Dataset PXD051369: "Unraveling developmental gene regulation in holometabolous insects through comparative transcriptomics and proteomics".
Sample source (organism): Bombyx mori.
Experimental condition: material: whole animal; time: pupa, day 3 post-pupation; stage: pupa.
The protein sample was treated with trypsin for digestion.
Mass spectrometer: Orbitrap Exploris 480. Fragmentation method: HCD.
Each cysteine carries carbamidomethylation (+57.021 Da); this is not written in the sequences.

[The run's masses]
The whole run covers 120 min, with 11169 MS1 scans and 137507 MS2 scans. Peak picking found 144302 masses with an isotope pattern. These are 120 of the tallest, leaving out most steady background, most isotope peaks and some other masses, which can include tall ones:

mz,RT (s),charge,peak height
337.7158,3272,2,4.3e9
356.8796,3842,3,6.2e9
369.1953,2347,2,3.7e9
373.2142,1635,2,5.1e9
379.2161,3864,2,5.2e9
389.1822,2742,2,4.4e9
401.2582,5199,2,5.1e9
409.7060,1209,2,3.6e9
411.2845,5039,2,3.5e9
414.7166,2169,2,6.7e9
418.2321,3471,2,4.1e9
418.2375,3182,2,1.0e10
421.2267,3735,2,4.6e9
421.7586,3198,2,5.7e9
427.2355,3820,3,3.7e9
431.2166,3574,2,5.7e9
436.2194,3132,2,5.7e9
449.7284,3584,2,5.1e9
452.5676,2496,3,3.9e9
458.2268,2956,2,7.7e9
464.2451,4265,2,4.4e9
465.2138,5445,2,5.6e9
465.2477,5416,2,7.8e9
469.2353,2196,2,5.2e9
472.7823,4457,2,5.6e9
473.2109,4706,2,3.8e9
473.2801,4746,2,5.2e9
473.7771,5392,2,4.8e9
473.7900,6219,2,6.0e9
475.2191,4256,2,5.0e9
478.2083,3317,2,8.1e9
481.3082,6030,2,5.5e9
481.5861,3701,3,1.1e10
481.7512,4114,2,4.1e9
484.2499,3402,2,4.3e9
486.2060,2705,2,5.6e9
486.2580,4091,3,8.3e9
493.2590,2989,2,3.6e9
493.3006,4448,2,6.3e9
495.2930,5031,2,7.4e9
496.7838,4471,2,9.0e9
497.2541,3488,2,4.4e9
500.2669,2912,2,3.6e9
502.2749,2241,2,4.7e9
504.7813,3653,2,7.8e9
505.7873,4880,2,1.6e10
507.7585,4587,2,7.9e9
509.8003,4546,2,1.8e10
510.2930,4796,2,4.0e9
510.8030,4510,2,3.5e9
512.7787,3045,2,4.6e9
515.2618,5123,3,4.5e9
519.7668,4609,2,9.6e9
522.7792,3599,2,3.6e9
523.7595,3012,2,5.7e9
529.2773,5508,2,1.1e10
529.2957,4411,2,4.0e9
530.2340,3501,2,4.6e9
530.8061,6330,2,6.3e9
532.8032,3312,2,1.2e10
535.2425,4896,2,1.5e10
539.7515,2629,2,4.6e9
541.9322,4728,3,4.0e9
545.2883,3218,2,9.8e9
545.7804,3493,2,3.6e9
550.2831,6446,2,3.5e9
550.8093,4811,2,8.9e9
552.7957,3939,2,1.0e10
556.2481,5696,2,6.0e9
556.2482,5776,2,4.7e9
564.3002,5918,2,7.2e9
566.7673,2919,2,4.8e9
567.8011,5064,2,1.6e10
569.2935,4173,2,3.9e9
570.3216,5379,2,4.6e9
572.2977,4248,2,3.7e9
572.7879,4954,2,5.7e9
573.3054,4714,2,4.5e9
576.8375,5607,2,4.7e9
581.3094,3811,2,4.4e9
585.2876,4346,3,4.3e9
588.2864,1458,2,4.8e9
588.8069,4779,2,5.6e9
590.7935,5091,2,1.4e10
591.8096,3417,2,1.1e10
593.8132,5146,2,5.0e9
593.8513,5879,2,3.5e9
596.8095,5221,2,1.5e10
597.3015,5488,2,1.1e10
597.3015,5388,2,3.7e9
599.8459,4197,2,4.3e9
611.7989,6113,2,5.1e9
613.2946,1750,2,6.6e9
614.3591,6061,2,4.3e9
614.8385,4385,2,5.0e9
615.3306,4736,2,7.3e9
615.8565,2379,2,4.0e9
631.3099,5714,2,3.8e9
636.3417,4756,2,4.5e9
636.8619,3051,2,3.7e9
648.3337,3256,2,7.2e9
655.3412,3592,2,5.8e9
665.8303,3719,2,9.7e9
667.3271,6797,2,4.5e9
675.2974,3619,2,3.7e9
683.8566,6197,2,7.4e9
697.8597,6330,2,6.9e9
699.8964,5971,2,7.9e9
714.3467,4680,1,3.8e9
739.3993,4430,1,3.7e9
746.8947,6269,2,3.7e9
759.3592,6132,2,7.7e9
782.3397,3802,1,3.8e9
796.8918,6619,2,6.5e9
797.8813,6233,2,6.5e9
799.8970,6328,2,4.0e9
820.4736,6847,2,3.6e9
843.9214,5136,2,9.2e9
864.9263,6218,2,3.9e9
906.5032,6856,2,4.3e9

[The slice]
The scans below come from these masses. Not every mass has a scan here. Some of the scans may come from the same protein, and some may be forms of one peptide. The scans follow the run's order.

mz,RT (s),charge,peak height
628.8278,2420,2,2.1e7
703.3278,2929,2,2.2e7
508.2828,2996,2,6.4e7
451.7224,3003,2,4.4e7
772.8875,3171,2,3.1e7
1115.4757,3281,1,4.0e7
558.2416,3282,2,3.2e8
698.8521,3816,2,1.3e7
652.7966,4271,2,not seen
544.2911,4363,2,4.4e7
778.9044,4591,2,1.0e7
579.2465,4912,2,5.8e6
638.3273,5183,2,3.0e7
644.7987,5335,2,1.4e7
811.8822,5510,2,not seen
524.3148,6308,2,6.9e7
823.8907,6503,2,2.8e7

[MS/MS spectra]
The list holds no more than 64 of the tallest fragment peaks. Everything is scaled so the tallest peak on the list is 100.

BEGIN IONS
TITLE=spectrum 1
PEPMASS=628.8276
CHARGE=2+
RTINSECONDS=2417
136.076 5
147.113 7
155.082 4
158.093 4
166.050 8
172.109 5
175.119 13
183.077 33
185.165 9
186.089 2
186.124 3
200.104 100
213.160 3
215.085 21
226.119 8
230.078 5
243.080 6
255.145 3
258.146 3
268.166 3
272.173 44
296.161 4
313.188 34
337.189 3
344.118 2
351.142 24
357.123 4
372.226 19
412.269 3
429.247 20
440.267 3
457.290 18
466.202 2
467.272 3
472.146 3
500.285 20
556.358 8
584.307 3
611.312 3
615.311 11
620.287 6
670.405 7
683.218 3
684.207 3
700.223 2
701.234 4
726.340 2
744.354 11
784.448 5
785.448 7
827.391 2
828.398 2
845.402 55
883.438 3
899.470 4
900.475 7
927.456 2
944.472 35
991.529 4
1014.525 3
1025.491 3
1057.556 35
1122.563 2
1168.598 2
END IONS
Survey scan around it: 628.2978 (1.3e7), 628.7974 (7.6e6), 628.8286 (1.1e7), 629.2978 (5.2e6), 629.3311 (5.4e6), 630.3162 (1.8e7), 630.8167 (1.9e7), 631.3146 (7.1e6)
Proposed sequence: AQLVTEDAGPQK (99%)
Source protein: histidine--tRNA ligase (A0A8R2M283)
Explained peaks:
b2 200.10
y8 845.40
y9 944.47
y10 1057.56
b3 313.19
b2-NH3 183.08
y5 500.29
y4 429.25
y3 372.23
y6 615.31
y7 744.35
int LV-CO 185.17
int PQ 226.12
y1 147.11
a2 172.11
int GP 155.08
b3-NH3 296.16
int LV 213.16
y2-NH3 258.15
y11-H2O++ 584.31
y7-H2O 726.34
y11-NH3 1168.60
y8-H2O 827.39

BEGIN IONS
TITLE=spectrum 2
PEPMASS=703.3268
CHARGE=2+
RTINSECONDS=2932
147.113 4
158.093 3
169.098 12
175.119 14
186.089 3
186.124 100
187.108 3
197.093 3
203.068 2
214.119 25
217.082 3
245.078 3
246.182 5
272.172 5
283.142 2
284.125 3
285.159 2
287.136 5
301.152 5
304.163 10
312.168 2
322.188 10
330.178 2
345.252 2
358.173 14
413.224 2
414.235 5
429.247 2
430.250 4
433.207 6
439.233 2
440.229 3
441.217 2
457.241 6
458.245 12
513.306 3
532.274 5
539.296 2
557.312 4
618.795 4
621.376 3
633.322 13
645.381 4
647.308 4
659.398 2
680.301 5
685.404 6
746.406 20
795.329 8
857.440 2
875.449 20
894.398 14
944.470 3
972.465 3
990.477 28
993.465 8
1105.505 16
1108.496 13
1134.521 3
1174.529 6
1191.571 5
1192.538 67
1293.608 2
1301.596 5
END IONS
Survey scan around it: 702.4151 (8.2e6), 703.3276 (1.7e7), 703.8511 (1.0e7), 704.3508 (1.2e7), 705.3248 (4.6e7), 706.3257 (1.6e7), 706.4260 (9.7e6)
Proposed sequence: NVSDN(deam)ELTVEER (99%)
Source protein: 14-3-3 protein epsilon (778465, Q1HPT4)
Explained peaks:
a2 186.12
y10 1192.54
y8 990.48
b2 214.12
y7 875.45
y6 746.41
y9 1105.51
y1 175.12
y5 633.32
int VS-H2O 169.10
y2 304.16
y10-H2O 1174.53
y3 433.21
y2-NH3 287.14
b3 301.15
y4 532.27
b3-NH3 284.13
y8-H2O 972.47
b2-NH3 197.09
y1-NH3 158.09
int N(deam)E-CO 217.08
int N(deam)E 245.08
int VS 187.11
b3-H2O 283.14
y7-H2O 857.44
int SD 203.07

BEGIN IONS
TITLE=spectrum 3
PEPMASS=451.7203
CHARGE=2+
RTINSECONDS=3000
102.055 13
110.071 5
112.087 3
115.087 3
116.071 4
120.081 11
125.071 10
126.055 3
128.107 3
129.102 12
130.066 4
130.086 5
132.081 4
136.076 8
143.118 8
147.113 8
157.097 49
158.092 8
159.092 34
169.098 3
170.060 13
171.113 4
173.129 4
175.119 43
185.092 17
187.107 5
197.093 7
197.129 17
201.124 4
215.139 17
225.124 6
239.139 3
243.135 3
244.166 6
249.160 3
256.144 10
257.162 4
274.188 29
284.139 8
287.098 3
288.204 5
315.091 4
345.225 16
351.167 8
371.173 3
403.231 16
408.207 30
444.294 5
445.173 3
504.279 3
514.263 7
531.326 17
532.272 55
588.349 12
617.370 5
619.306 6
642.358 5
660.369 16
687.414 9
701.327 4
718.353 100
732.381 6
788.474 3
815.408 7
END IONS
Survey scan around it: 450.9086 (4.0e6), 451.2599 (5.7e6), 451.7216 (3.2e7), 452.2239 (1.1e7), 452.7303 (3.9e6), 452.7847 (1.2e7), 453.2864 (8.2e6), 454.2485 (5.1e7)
Proposed sequence: SPWEEVR (90%)
Source protein: histidine--tRNA ligase (A0A8R2M283)
Explained peaks:
y5 718.35
y4 532.27
a2 157.10
y1 175.12
imm(W) 159.09
y6++ 408.21
y2 274.19
b2 185.09
y3 403.23
imm(E) 102.06
int PW-CO 256.14
y5-NH3++ 351.17
int PW 284.14
y1-NH3 158.09
y6 815.41
y4-H2O 514.26
y2-NH3 257.16
y5-NH3 701.33
b3 371.17
int WEE 445.17
imm(R-NH3) 112.09

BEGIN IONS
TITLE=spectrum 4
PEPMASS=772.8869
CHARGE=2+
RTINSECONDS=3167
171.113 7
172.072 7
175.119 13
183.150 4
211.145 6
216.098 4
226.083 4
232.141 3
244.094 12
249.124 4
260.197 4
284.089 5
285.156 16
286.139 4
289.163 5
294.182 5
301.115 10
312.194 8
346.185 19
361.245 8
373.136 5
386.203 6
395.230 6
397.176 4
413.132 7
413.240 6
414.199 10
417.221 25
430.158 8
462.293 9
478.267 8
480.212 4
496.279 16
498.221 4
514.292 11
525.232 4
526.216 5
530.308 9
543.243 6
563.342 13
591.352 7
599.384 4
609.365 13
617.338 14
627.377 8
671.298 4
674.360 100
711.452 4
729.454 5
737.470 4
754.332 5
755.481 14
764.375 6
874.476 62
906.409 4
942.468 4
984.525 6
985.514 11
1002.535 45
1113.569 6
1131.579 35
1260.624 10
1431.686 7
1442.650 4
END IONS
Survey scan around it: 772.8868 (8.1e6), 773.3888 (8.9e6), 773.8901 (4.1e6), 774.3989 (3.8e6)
Proposed sequence: IGNEEQTVGSIAGGGR (99%)
Source protein: histidine--tRNA ligase (A0A8R2M283)
Explained peaks:
y8 674.36
y10 874.48
y11 1002.54
y12 1131.58
y5 417.22
y4 346.19
b3 285.16
y7 617.34
y1 175.12
int NE 244.09
y11-NH3 985.51
b4 414.20
y13 1260.62
int GNE 301.12
y6 530.31
int GNEE 430.16
y15 1431.69
b2 171.11
int GN 172.07
b5 543.24
a4 386.20
parent-NH3++ 764.38
y11-H2O 984.53
y12-H2O 1113.57
b7-H2O 754.33
int NEE 373.14
y3 289.16
b5-NH3 526.22
int NE-CO 216.10
b5-H2O 525.23
b4-NH3 397.18
int NE-H2O 226.08
b6 671.30
y2 232.14

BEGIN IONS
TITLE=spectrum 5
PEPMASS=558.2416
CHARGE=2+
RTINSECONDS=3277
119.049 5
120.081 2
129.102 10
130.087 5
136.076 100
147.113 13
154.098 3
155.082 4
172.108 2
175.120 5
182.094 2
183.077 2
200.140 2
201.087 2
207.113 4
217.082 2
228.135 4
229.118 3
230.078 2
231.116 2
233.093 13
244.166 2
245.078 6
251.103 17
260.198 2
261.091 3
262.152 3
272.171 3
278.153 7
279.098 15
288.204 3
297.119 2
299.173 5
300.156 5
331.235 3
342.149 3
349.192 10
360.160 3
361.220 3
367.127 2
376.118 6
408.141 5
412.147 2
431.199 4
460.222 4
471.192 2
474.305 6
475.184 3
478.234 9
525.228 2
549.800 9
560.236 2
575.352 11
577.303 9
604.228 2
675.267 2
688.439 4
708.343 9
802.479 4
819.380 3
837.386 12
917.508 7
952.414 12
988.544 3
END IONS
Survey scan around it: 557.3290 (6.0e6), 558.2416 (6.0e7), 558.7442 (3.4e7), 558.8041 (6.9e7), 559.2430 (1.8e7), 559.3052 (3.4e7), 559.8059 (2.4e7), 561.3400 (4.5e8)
Proposed sequence: YDEMVEAMK (99%)
Source protein: 14-3-3 protein epsilon (778465, Q1HPT4)
Explained peaks:
imm(Y) 136.08
a2 251.10
b2 279.10
y1 147.11
y8 952.41
y7 837.39
y3 349.19
y1-H2O 129.10
y5 577.30
y4 478.23
y6 708.34
y2 278.15
int DE 245.08
int DEM 376.12
int VEA 300.16
y1-NH3 130.09
b3 408.14
int MVEA 431.20
y4-H2O 460.22
int VE 229.12
int EMV 360.16
int EMV-H2O 342.15
int EM 261.09
int DEMV 475.18
y7-H2O 819.38
int MV 231.12
int EA-H2O 183.08
int DE-CO 217.08
int EA 201.09

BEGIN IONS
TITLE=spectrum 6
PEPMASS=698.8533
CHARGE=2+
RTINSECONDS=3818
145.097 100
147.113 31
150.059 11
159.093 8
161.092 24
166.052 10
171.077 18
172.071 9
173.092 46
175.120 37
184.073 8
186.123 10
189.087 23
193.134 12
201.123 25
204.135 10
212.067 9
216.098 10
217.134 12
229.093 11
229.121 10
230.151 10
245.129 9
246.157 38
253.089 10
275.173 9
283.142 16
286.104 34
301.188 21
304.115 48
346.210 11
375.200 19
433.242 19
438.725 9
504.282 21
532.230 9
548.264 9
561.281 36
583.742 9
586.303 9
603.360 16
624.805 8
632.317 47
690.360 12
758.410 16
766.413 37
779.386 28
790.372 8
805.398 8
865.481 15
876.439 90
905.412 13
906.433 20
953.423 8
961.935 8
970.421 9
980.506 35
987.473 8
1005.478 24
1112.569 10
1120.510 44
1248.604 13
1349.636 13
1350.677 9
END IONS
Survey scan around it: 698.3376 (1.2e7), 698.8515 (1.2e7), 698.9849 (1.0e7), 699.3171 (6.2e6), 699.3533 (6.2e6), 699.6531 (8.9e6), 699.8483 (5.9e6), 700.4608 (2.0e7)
Proposed sequence: TSDIDVYVASAQK (99%)
Source protein: histidine--tRNA ligase (A0A8R2M283)
Explained peaks:
b3 304.12
y7 766.41
y9 980.51
b3-H2O 286.10
y1 147.11
a2 161.09
b2 189.09
y5 504.28
y4 433.24
y7-NH3++ 375.20
b2-H2O 171.08
y8 865.48
y3 346.21
y2 275.17
b5 532.23
Probably co-isolated: TANNDTETKDEPFAWEAR (3+, m/z 698.98): b2 173.09, y1 175.12, y2 246.16, y4 561.28, y5 632.32, y6 779.39, y7 876.44, y8 1005.48, y9 1120.51, y10 1248.60

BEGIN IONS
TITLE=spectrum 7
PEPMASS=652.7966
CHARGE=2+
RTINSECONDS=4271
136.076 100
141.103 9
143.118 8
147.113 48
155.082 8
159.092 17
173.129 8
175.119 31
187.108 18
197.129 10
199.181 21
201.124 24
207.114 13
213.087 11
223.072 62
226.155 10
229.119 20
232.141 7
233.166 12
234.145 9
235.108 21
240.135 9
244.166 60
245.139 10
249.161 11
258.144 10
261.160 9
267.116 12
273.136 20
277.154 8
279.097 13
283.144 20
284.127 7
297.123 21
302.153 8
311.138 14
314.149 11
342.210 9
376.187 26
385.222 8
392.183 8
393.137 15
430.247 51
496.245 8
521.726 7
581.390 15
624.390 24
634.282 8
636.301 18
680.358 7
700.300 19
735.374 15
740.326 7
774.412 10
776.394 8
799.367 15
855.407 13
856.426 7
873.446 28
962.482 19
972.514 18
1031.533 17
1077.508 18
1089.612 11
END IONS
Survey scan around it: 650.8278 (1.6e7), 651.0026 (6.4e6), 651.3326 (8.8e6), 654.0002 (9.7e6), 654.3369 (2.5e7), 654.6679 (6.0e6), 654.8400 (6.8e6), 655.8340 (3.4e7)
Proposed sequence: YDNLVGM(ox)FDSK (99%)
Source protein: histidine--tRNA ligase (A0A8R2M283)
Explained peaks:
imm(Y) 136.08
y1 147.11
y6 700.30
y6-CH4SO 636.30
b3 393.14
y7-CH4SO 735.37
y7 799.37
b2 279.10
y2 234.15
y4 496.25

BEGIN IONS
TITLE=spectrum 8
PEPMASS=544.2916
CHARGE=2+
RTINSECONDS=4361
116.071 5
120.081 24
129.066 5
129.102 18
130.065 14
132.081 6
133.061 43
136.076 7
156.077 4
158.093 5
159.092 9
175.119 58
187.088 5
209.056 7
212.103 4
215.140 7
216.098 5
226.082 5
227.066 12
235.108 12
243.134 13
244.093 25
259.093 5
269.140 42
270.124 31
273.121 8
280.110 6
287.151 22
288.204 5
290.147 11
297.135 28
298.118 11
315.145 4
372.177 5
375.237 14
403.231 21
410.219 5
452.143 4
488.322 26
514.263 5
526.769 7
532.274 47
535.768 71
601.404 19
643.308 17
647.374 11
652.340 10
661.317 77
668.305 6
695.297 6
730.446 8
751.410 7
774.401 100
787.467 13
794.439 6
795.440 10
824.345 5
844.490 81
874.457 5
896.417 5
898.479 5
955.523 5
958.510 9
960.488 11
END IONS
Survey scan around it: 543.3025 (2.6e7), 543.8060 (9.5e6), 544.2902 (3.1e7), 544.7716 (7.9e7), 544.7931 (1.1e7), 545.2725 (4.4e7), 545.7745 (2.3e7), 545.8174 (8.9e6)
Proposed sequence: DQGGEILSLR (99%)
Source protein: histidine--tRNA ligase (A0A8R2M283)
Explained peaks:
y8 844.49
y1 175.12
y4 488.32
b2 244.09
y5 601.40
y3 375.24
y7 787.47
b2-NH3 227.07
a3 273.12
y6 730.45
y9-NH3 955.52
y1-NH3 158.09
y2 288.20
b2-H2O 226.08
a2 216.10
Probably co-isolated: QWLEEIDR (2+, m/z 544.77): y2 290.15, b2 315.15, y3 403.23, y4 532.27, y5 661.32, y6 774.40

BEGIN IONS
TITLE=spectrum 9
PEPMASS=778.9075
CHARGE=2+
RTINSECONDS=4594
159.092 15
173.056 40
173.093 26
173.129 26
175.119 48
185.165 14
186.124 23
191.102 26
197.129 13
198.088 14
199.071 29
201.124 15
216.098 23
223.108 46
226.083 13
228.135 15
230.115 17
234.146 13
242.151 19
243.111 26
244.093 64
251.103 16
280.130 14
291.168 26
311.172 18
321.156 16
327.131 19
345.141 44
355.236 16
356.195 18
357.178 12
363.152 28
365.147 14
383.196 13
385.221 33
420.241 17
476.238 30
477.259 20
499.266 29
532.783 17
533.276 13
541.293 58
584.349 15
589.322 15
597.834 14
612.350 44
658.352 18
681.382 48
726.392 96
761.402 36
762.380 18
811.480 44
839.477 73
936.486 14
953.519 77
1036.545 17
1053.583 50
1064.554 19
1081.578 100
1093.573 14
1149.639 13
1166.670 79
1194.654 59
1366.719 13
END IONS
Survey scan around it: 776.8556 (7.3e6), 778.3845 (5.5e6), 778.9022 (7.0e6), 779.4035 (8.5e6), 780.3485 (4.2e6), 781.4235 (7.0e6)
Proposed sequence: RIDNLNLNQLN(deam)GAT (98%)
Source protein: histidine--tRNA ligase (A0A8R2M283)
Explained peaks:
b9 1081.58
b6 726.39
a10 1166.67
b8 953.52
b7 839.48
int N(deam)GA 244.09
b10 1194.65
b9++ 541.29
a9 1053.58
b5 612.35
y4-H2O 345.14
a7 811.48
int N(deam)G 173.06
b3 385.22
y5 476.24
b4 499.27
y4 363.15
y2-H2O 173.09
y2 191.10
int NQ 243.11
b8++ 477.26
b9-NH3 1064.55
int QL 242.15
int LNQ 356.20
b9-NH3++ 532.78
b7++ 420.24
y3-H2O 230.12
a5 584.35
int NL 228.14
b10-NH3++ 589.32
b10++ 597.83
b8-NH3 936.49
b12 1366.72
int QLN(deam) 357.18

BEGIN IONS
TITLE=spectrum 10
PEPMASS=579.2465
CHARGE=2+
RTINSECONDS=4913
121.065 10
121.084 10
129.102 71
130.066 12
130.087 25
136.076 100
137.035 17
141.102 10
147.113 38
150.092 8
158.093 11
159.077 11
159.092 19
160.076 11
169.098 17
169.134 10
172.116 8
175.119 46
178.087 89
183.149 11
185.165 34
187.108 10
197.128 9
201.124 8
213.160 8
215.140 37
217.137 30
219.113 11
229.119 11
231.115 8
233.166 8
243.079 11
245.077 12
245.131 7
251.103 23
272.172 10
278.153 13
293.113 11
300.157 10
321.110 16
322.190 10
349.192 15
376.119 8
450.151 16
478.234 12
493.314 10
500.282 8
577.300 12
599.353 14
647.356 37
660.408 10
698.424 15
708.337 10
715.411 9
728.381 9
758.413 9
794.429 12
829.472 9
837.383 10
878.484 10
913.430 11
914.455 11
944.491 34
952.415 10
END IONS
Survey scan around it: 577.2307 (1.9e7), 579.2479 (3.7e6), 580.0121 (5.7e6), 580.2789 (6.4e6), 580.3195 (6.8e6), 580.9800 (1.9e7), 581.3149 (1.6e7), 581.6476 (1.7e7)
Relative to scan 5, this peptide measures about 42.01 Da heavier. Recurring here: that scan's y1, y2, y3, y4, y5, y6, y7 and y8. Shifted by that mass: scan 5's b2 to 321.11, b3 to 450.15.
Proposed sequence: (ac)-YDEMVEAMK (90%)
Source protein: 14-3-3 protein epsilon (778465, Q1HPT4)
Explained peaks:
imm(Y) 136.08
a1 178.09
y1-H2O 129.10
y1 147.11
y1-NH3 130.09
b2 321.11
b3 450.15
y3 349.19
y2 278.15
y4 478.23
y5 577.30
a2 293.11
y7 837.38
y8 952.42
int VEA 300.16
y6 708.34
int DEM 376.12

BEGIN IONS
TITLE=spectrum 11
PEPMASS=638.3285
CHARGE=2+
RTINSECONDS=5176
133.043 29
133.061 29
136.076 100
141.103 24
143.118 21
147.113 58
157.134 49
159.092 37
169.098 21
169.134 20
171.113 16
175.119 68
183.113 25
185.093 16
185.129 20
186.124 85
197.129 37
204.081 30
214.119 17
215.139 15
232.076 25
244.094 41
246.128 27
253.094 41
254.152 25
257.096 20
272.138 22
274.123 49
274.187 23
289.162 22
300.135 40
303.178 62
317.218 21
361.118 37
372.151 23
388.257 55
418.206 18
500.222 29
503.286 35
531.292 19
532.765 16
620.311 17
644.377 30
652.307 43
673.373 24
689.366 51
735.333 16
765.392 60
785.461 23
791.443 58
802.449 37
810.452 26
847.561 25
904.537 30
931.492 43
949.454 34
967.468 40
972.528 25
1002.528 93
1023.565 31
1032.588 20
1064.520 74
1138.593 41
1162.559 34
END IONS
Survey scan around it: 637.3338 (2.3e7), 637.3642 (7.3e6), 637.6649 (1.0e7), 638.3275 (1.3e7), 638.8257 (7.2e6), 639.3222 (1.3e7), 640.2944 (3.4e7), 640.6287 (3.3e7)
Proposed sequence: ICAELWDAGIK (90%)
Source protein: histidine--tRNA ligase (A0A8R2M283)
Explained peaks:
y9 1002.53
y1 147.11
y4 388.26
y6 689.37
b2 274.12
y8 931.49
int DAG 244.09
y7 802.45
imm(W) 159.09
int CAE 361.12
y5 503.29
y10 1162.56
imm(C(cam)) 133.04
a2 246.13
y3 317.22

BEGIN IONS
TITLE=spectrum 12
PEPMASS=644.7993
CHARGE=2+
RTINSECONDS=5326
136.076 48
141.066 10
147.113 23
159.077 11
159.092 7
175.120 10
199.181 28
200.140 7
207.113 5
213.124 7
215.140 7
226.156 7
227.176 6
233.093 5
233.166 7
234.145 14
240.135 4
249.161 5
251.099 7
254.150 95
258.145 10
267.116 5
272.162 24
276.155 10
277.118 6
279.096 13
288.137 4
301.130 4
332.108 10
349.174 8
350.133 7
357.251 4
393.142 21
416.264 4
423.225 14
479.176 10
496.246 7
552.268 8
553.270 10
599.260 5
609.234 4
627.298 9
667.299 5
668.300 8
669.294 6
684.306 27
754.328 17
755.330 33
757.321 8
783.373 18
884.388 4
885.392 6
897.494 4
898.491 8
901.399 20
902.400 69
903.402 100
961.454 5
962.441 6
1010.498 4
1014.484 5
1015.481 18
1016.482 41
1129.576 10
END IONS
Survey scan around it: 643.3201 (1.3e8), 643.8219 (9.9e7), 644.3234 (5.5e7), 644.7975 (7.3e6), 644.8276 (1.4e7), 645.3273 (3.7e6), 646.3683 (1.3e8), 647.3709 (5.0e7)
Against scan 7, this peptide measures about 15.99 Da lighter. Recurring here: scan 7's b2, b3, y1, y2 and y4. Moved by the same mass: scan 7's y6 to 684.31, y7 to 783.37.
Proposed sequence: YDNLVGMFDSK (99%)
Source protein: histidine--tRNA ligase (A0A8R2M283)
Explained peaks:
imm(Y) 136.08
y6 684.31
y1 147.11
b3 393.14
y7 783.37
y2 234.15
b2 279.10
y3 349.17
a2 251.10
y4 496.25
int FDS 350.13
y9 1010.50
int VGM 288.14

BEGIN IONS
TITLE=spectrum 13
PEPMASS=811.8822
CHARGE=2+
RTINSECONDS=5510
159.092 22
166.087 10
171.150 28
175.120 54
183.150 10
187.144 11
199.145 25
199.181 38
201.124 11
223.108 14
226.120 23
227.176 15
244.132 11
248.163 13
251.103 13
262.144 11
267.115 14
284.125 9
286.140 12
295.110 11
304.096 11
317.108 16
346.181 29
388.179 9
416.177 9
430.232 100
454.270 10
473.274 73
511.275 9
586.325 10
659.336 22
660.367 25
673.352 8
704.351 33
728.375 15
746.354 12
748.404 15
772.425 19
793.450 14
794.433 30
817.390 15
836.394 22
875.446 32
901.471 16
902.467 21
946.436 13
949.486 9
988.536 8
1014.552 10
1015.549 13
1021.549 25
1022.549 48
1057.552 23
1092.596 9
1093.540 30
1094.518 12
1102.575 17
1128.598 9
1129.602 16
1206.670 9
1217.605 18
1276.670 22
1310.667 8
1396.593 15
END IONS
Proposed sequence: LLDGMFEACGVPADK (99%)
Source protein: histidine--tRNA ligase (A0A8R2M283)
Explained peaks:
y4 430.23
a2 199.18
y8 817.39
b2 227.18
y13 1396.59
y9 946.44
y7 746.35
y2 262.14
y2-H2O 244.13
y6 586.33

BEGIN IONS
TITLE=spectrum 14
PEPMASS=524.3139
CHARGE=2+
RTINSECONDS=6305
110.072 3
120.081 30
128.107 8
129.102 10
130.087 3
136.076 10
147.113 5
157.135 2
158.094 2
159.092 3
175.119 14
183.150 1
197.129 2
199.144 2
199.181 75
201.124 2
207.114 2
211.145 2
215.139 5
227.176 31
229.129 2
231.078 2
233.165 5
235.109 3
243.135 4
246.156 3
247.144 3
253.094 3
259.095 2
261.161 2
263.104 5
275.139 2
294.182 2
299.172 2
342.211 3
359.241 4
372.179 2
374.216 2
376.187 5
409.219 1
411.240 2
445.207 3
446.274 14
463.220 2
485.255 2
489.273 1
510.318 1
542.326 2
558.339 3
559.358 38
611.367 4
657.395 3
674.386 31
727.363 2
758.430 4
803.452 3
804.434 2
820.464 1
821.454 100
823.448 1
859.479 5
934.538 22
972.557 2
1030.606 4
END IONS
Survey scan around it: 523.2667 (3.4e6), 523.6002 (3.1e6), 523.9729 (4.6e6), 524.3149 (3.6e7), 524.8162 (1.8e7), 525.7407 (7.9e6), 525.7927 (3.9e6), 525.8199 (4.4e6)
Proposed sequence: ILFDLSLAR (99%)
Source protein: histidine--tRNA ligase (A0A8R2M283)
Explained peaks:
y7 821.45
a2 199.18
y5 559.36
y6 674.39
b2 227.18
imm(F) 120.08
y8 934.54
y1 175.12
y4 446.27
int FD 263.10
int LFD 376.19
int LF-CO 233.17
y3 359.24
int FD-CO 235.11
y2 246.16
y3-NH3 342.21
int LS 201.12
y7-NH3 804.43
int LF 261.16
y2-NH3 229.13
int FDLS 463.22
y1-NH3 158.09
y5-NH3 542.33
b4 489.27
Probably co-isolated: ILLEELTFTVHVR (3+, m/z 523.97): y4 510.32, y5 611.37, y6 758.43, y7 859.48

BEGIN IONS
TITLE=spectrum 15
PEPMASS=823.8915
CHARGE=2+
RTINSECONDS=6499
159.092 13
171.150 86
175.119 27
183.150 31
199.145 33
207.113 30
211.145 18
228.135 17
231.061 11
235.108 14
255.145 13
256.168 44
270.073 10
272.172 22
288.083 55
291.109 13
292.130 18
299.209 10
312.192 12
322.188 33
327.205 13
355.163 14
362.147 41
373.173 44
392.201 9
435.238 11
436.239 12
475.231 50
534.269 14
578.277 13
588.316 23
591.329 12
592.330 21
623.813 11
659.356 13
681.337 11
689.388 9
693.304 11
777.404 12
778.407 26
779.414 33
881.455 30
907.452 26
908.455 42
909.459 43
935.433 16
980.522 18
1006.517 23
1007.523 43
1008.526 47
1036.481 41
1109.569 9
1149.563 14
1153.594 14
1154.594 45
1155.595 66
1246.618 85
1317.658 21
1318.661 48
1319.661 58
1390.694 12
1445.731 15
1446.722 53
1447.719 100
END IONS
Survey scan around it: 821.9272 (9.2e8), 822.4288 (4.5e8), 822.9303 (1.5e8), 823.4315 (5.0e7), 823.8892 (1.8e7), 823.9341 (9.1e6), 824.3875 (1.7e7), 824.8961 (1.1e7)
Proposed sequence: SFSDTEVSLFPDFR (90%)
Source protein: histidine--tRNA ligase (A0A8R2M283)
Explained peaks:
y2 322.19
a2 207.11
y7 881.46
y1 175.12
y8 980.52
b2 235.11
y4 534.27
y5 681.34
y9 1109.57

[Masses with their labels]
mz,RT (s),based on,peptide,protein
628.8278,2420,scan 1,AQLVTEDAGPQK,histidine--tRNA ligase (A0A8R2M283)
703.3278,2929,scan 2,NVSDN(deam)ELTVEER,14-3-3 protein epsilon (Q1HPT4)
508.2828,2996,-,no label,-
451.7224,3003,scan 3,SPWEEVR,histidine--tRNA ligase (A0A8R2M283)
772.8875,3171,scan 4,IGNEEQTVGSIAGGGR,histidine--tRNA ligase (A0A8R2M283)
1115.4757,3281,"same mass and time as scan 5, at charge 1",YDEMVEAMK,14-3-3 protein epsilon (Q1HPT4)
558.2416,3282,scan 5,YDEMVEAMK,14-3-3 protein epsilon (Q1HPT4)
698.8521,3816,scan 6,TSDIDVYVASAQK,histidine--tRNA ligase (A0A8R2M283)
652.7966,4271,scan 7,YDNLVGM(ox)FDSK,histidine--tRNA ligase (A0A8R2M283)
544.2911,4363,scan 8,DQGGEILSLR,histidine--tRNA ligase (A0A8R2M283)
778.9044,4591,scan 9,RIDNLNLNQLN(deam)GAT,histidine--tRNA ligase (A0A8R2M283)
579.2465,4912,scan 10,(ac)-YDEMVEAMK,14-3-3 protein epsilon (Q1HPT4)
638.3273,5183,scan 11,ICAELWDAGIK,histidine--tRNA ligase (A0A8R2M283)
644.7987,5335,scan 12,YDNLVGMFDSK,histidine--tRNA ligase (A0A8R2M283)
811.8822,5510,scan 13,LLDGMFEACGVPADK,histidine--tRNA ligase (A0A8R2M283)
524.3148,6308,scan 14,ILFDLSLAR,histidine--tRNA ligase (A0A8R2M283)
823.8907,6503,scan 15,SFSDTEVSLFPDFR,histidine--tRNA ligase (A0A8R2M283)

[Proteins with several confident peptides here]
- Scans 1, 3, 4, 6, 7, 8, 9, 11, 12, 13, 14 and 15: 11 peptides of histidine--tRNA ligase (A0A8R2M283). These scans cover residues 90-103, 132-143, 209-218, 306-320, 334-340, 408-416, 436-462, 495-507, 516-526 and 590-603 of its 603 residues.
- Scans 2, 5 and 10: 2 peptides of 14-3-3 protein epsilon (778465, Q1HPT4). These scans cover residues 20-28 and 34-45 of its 262 residues.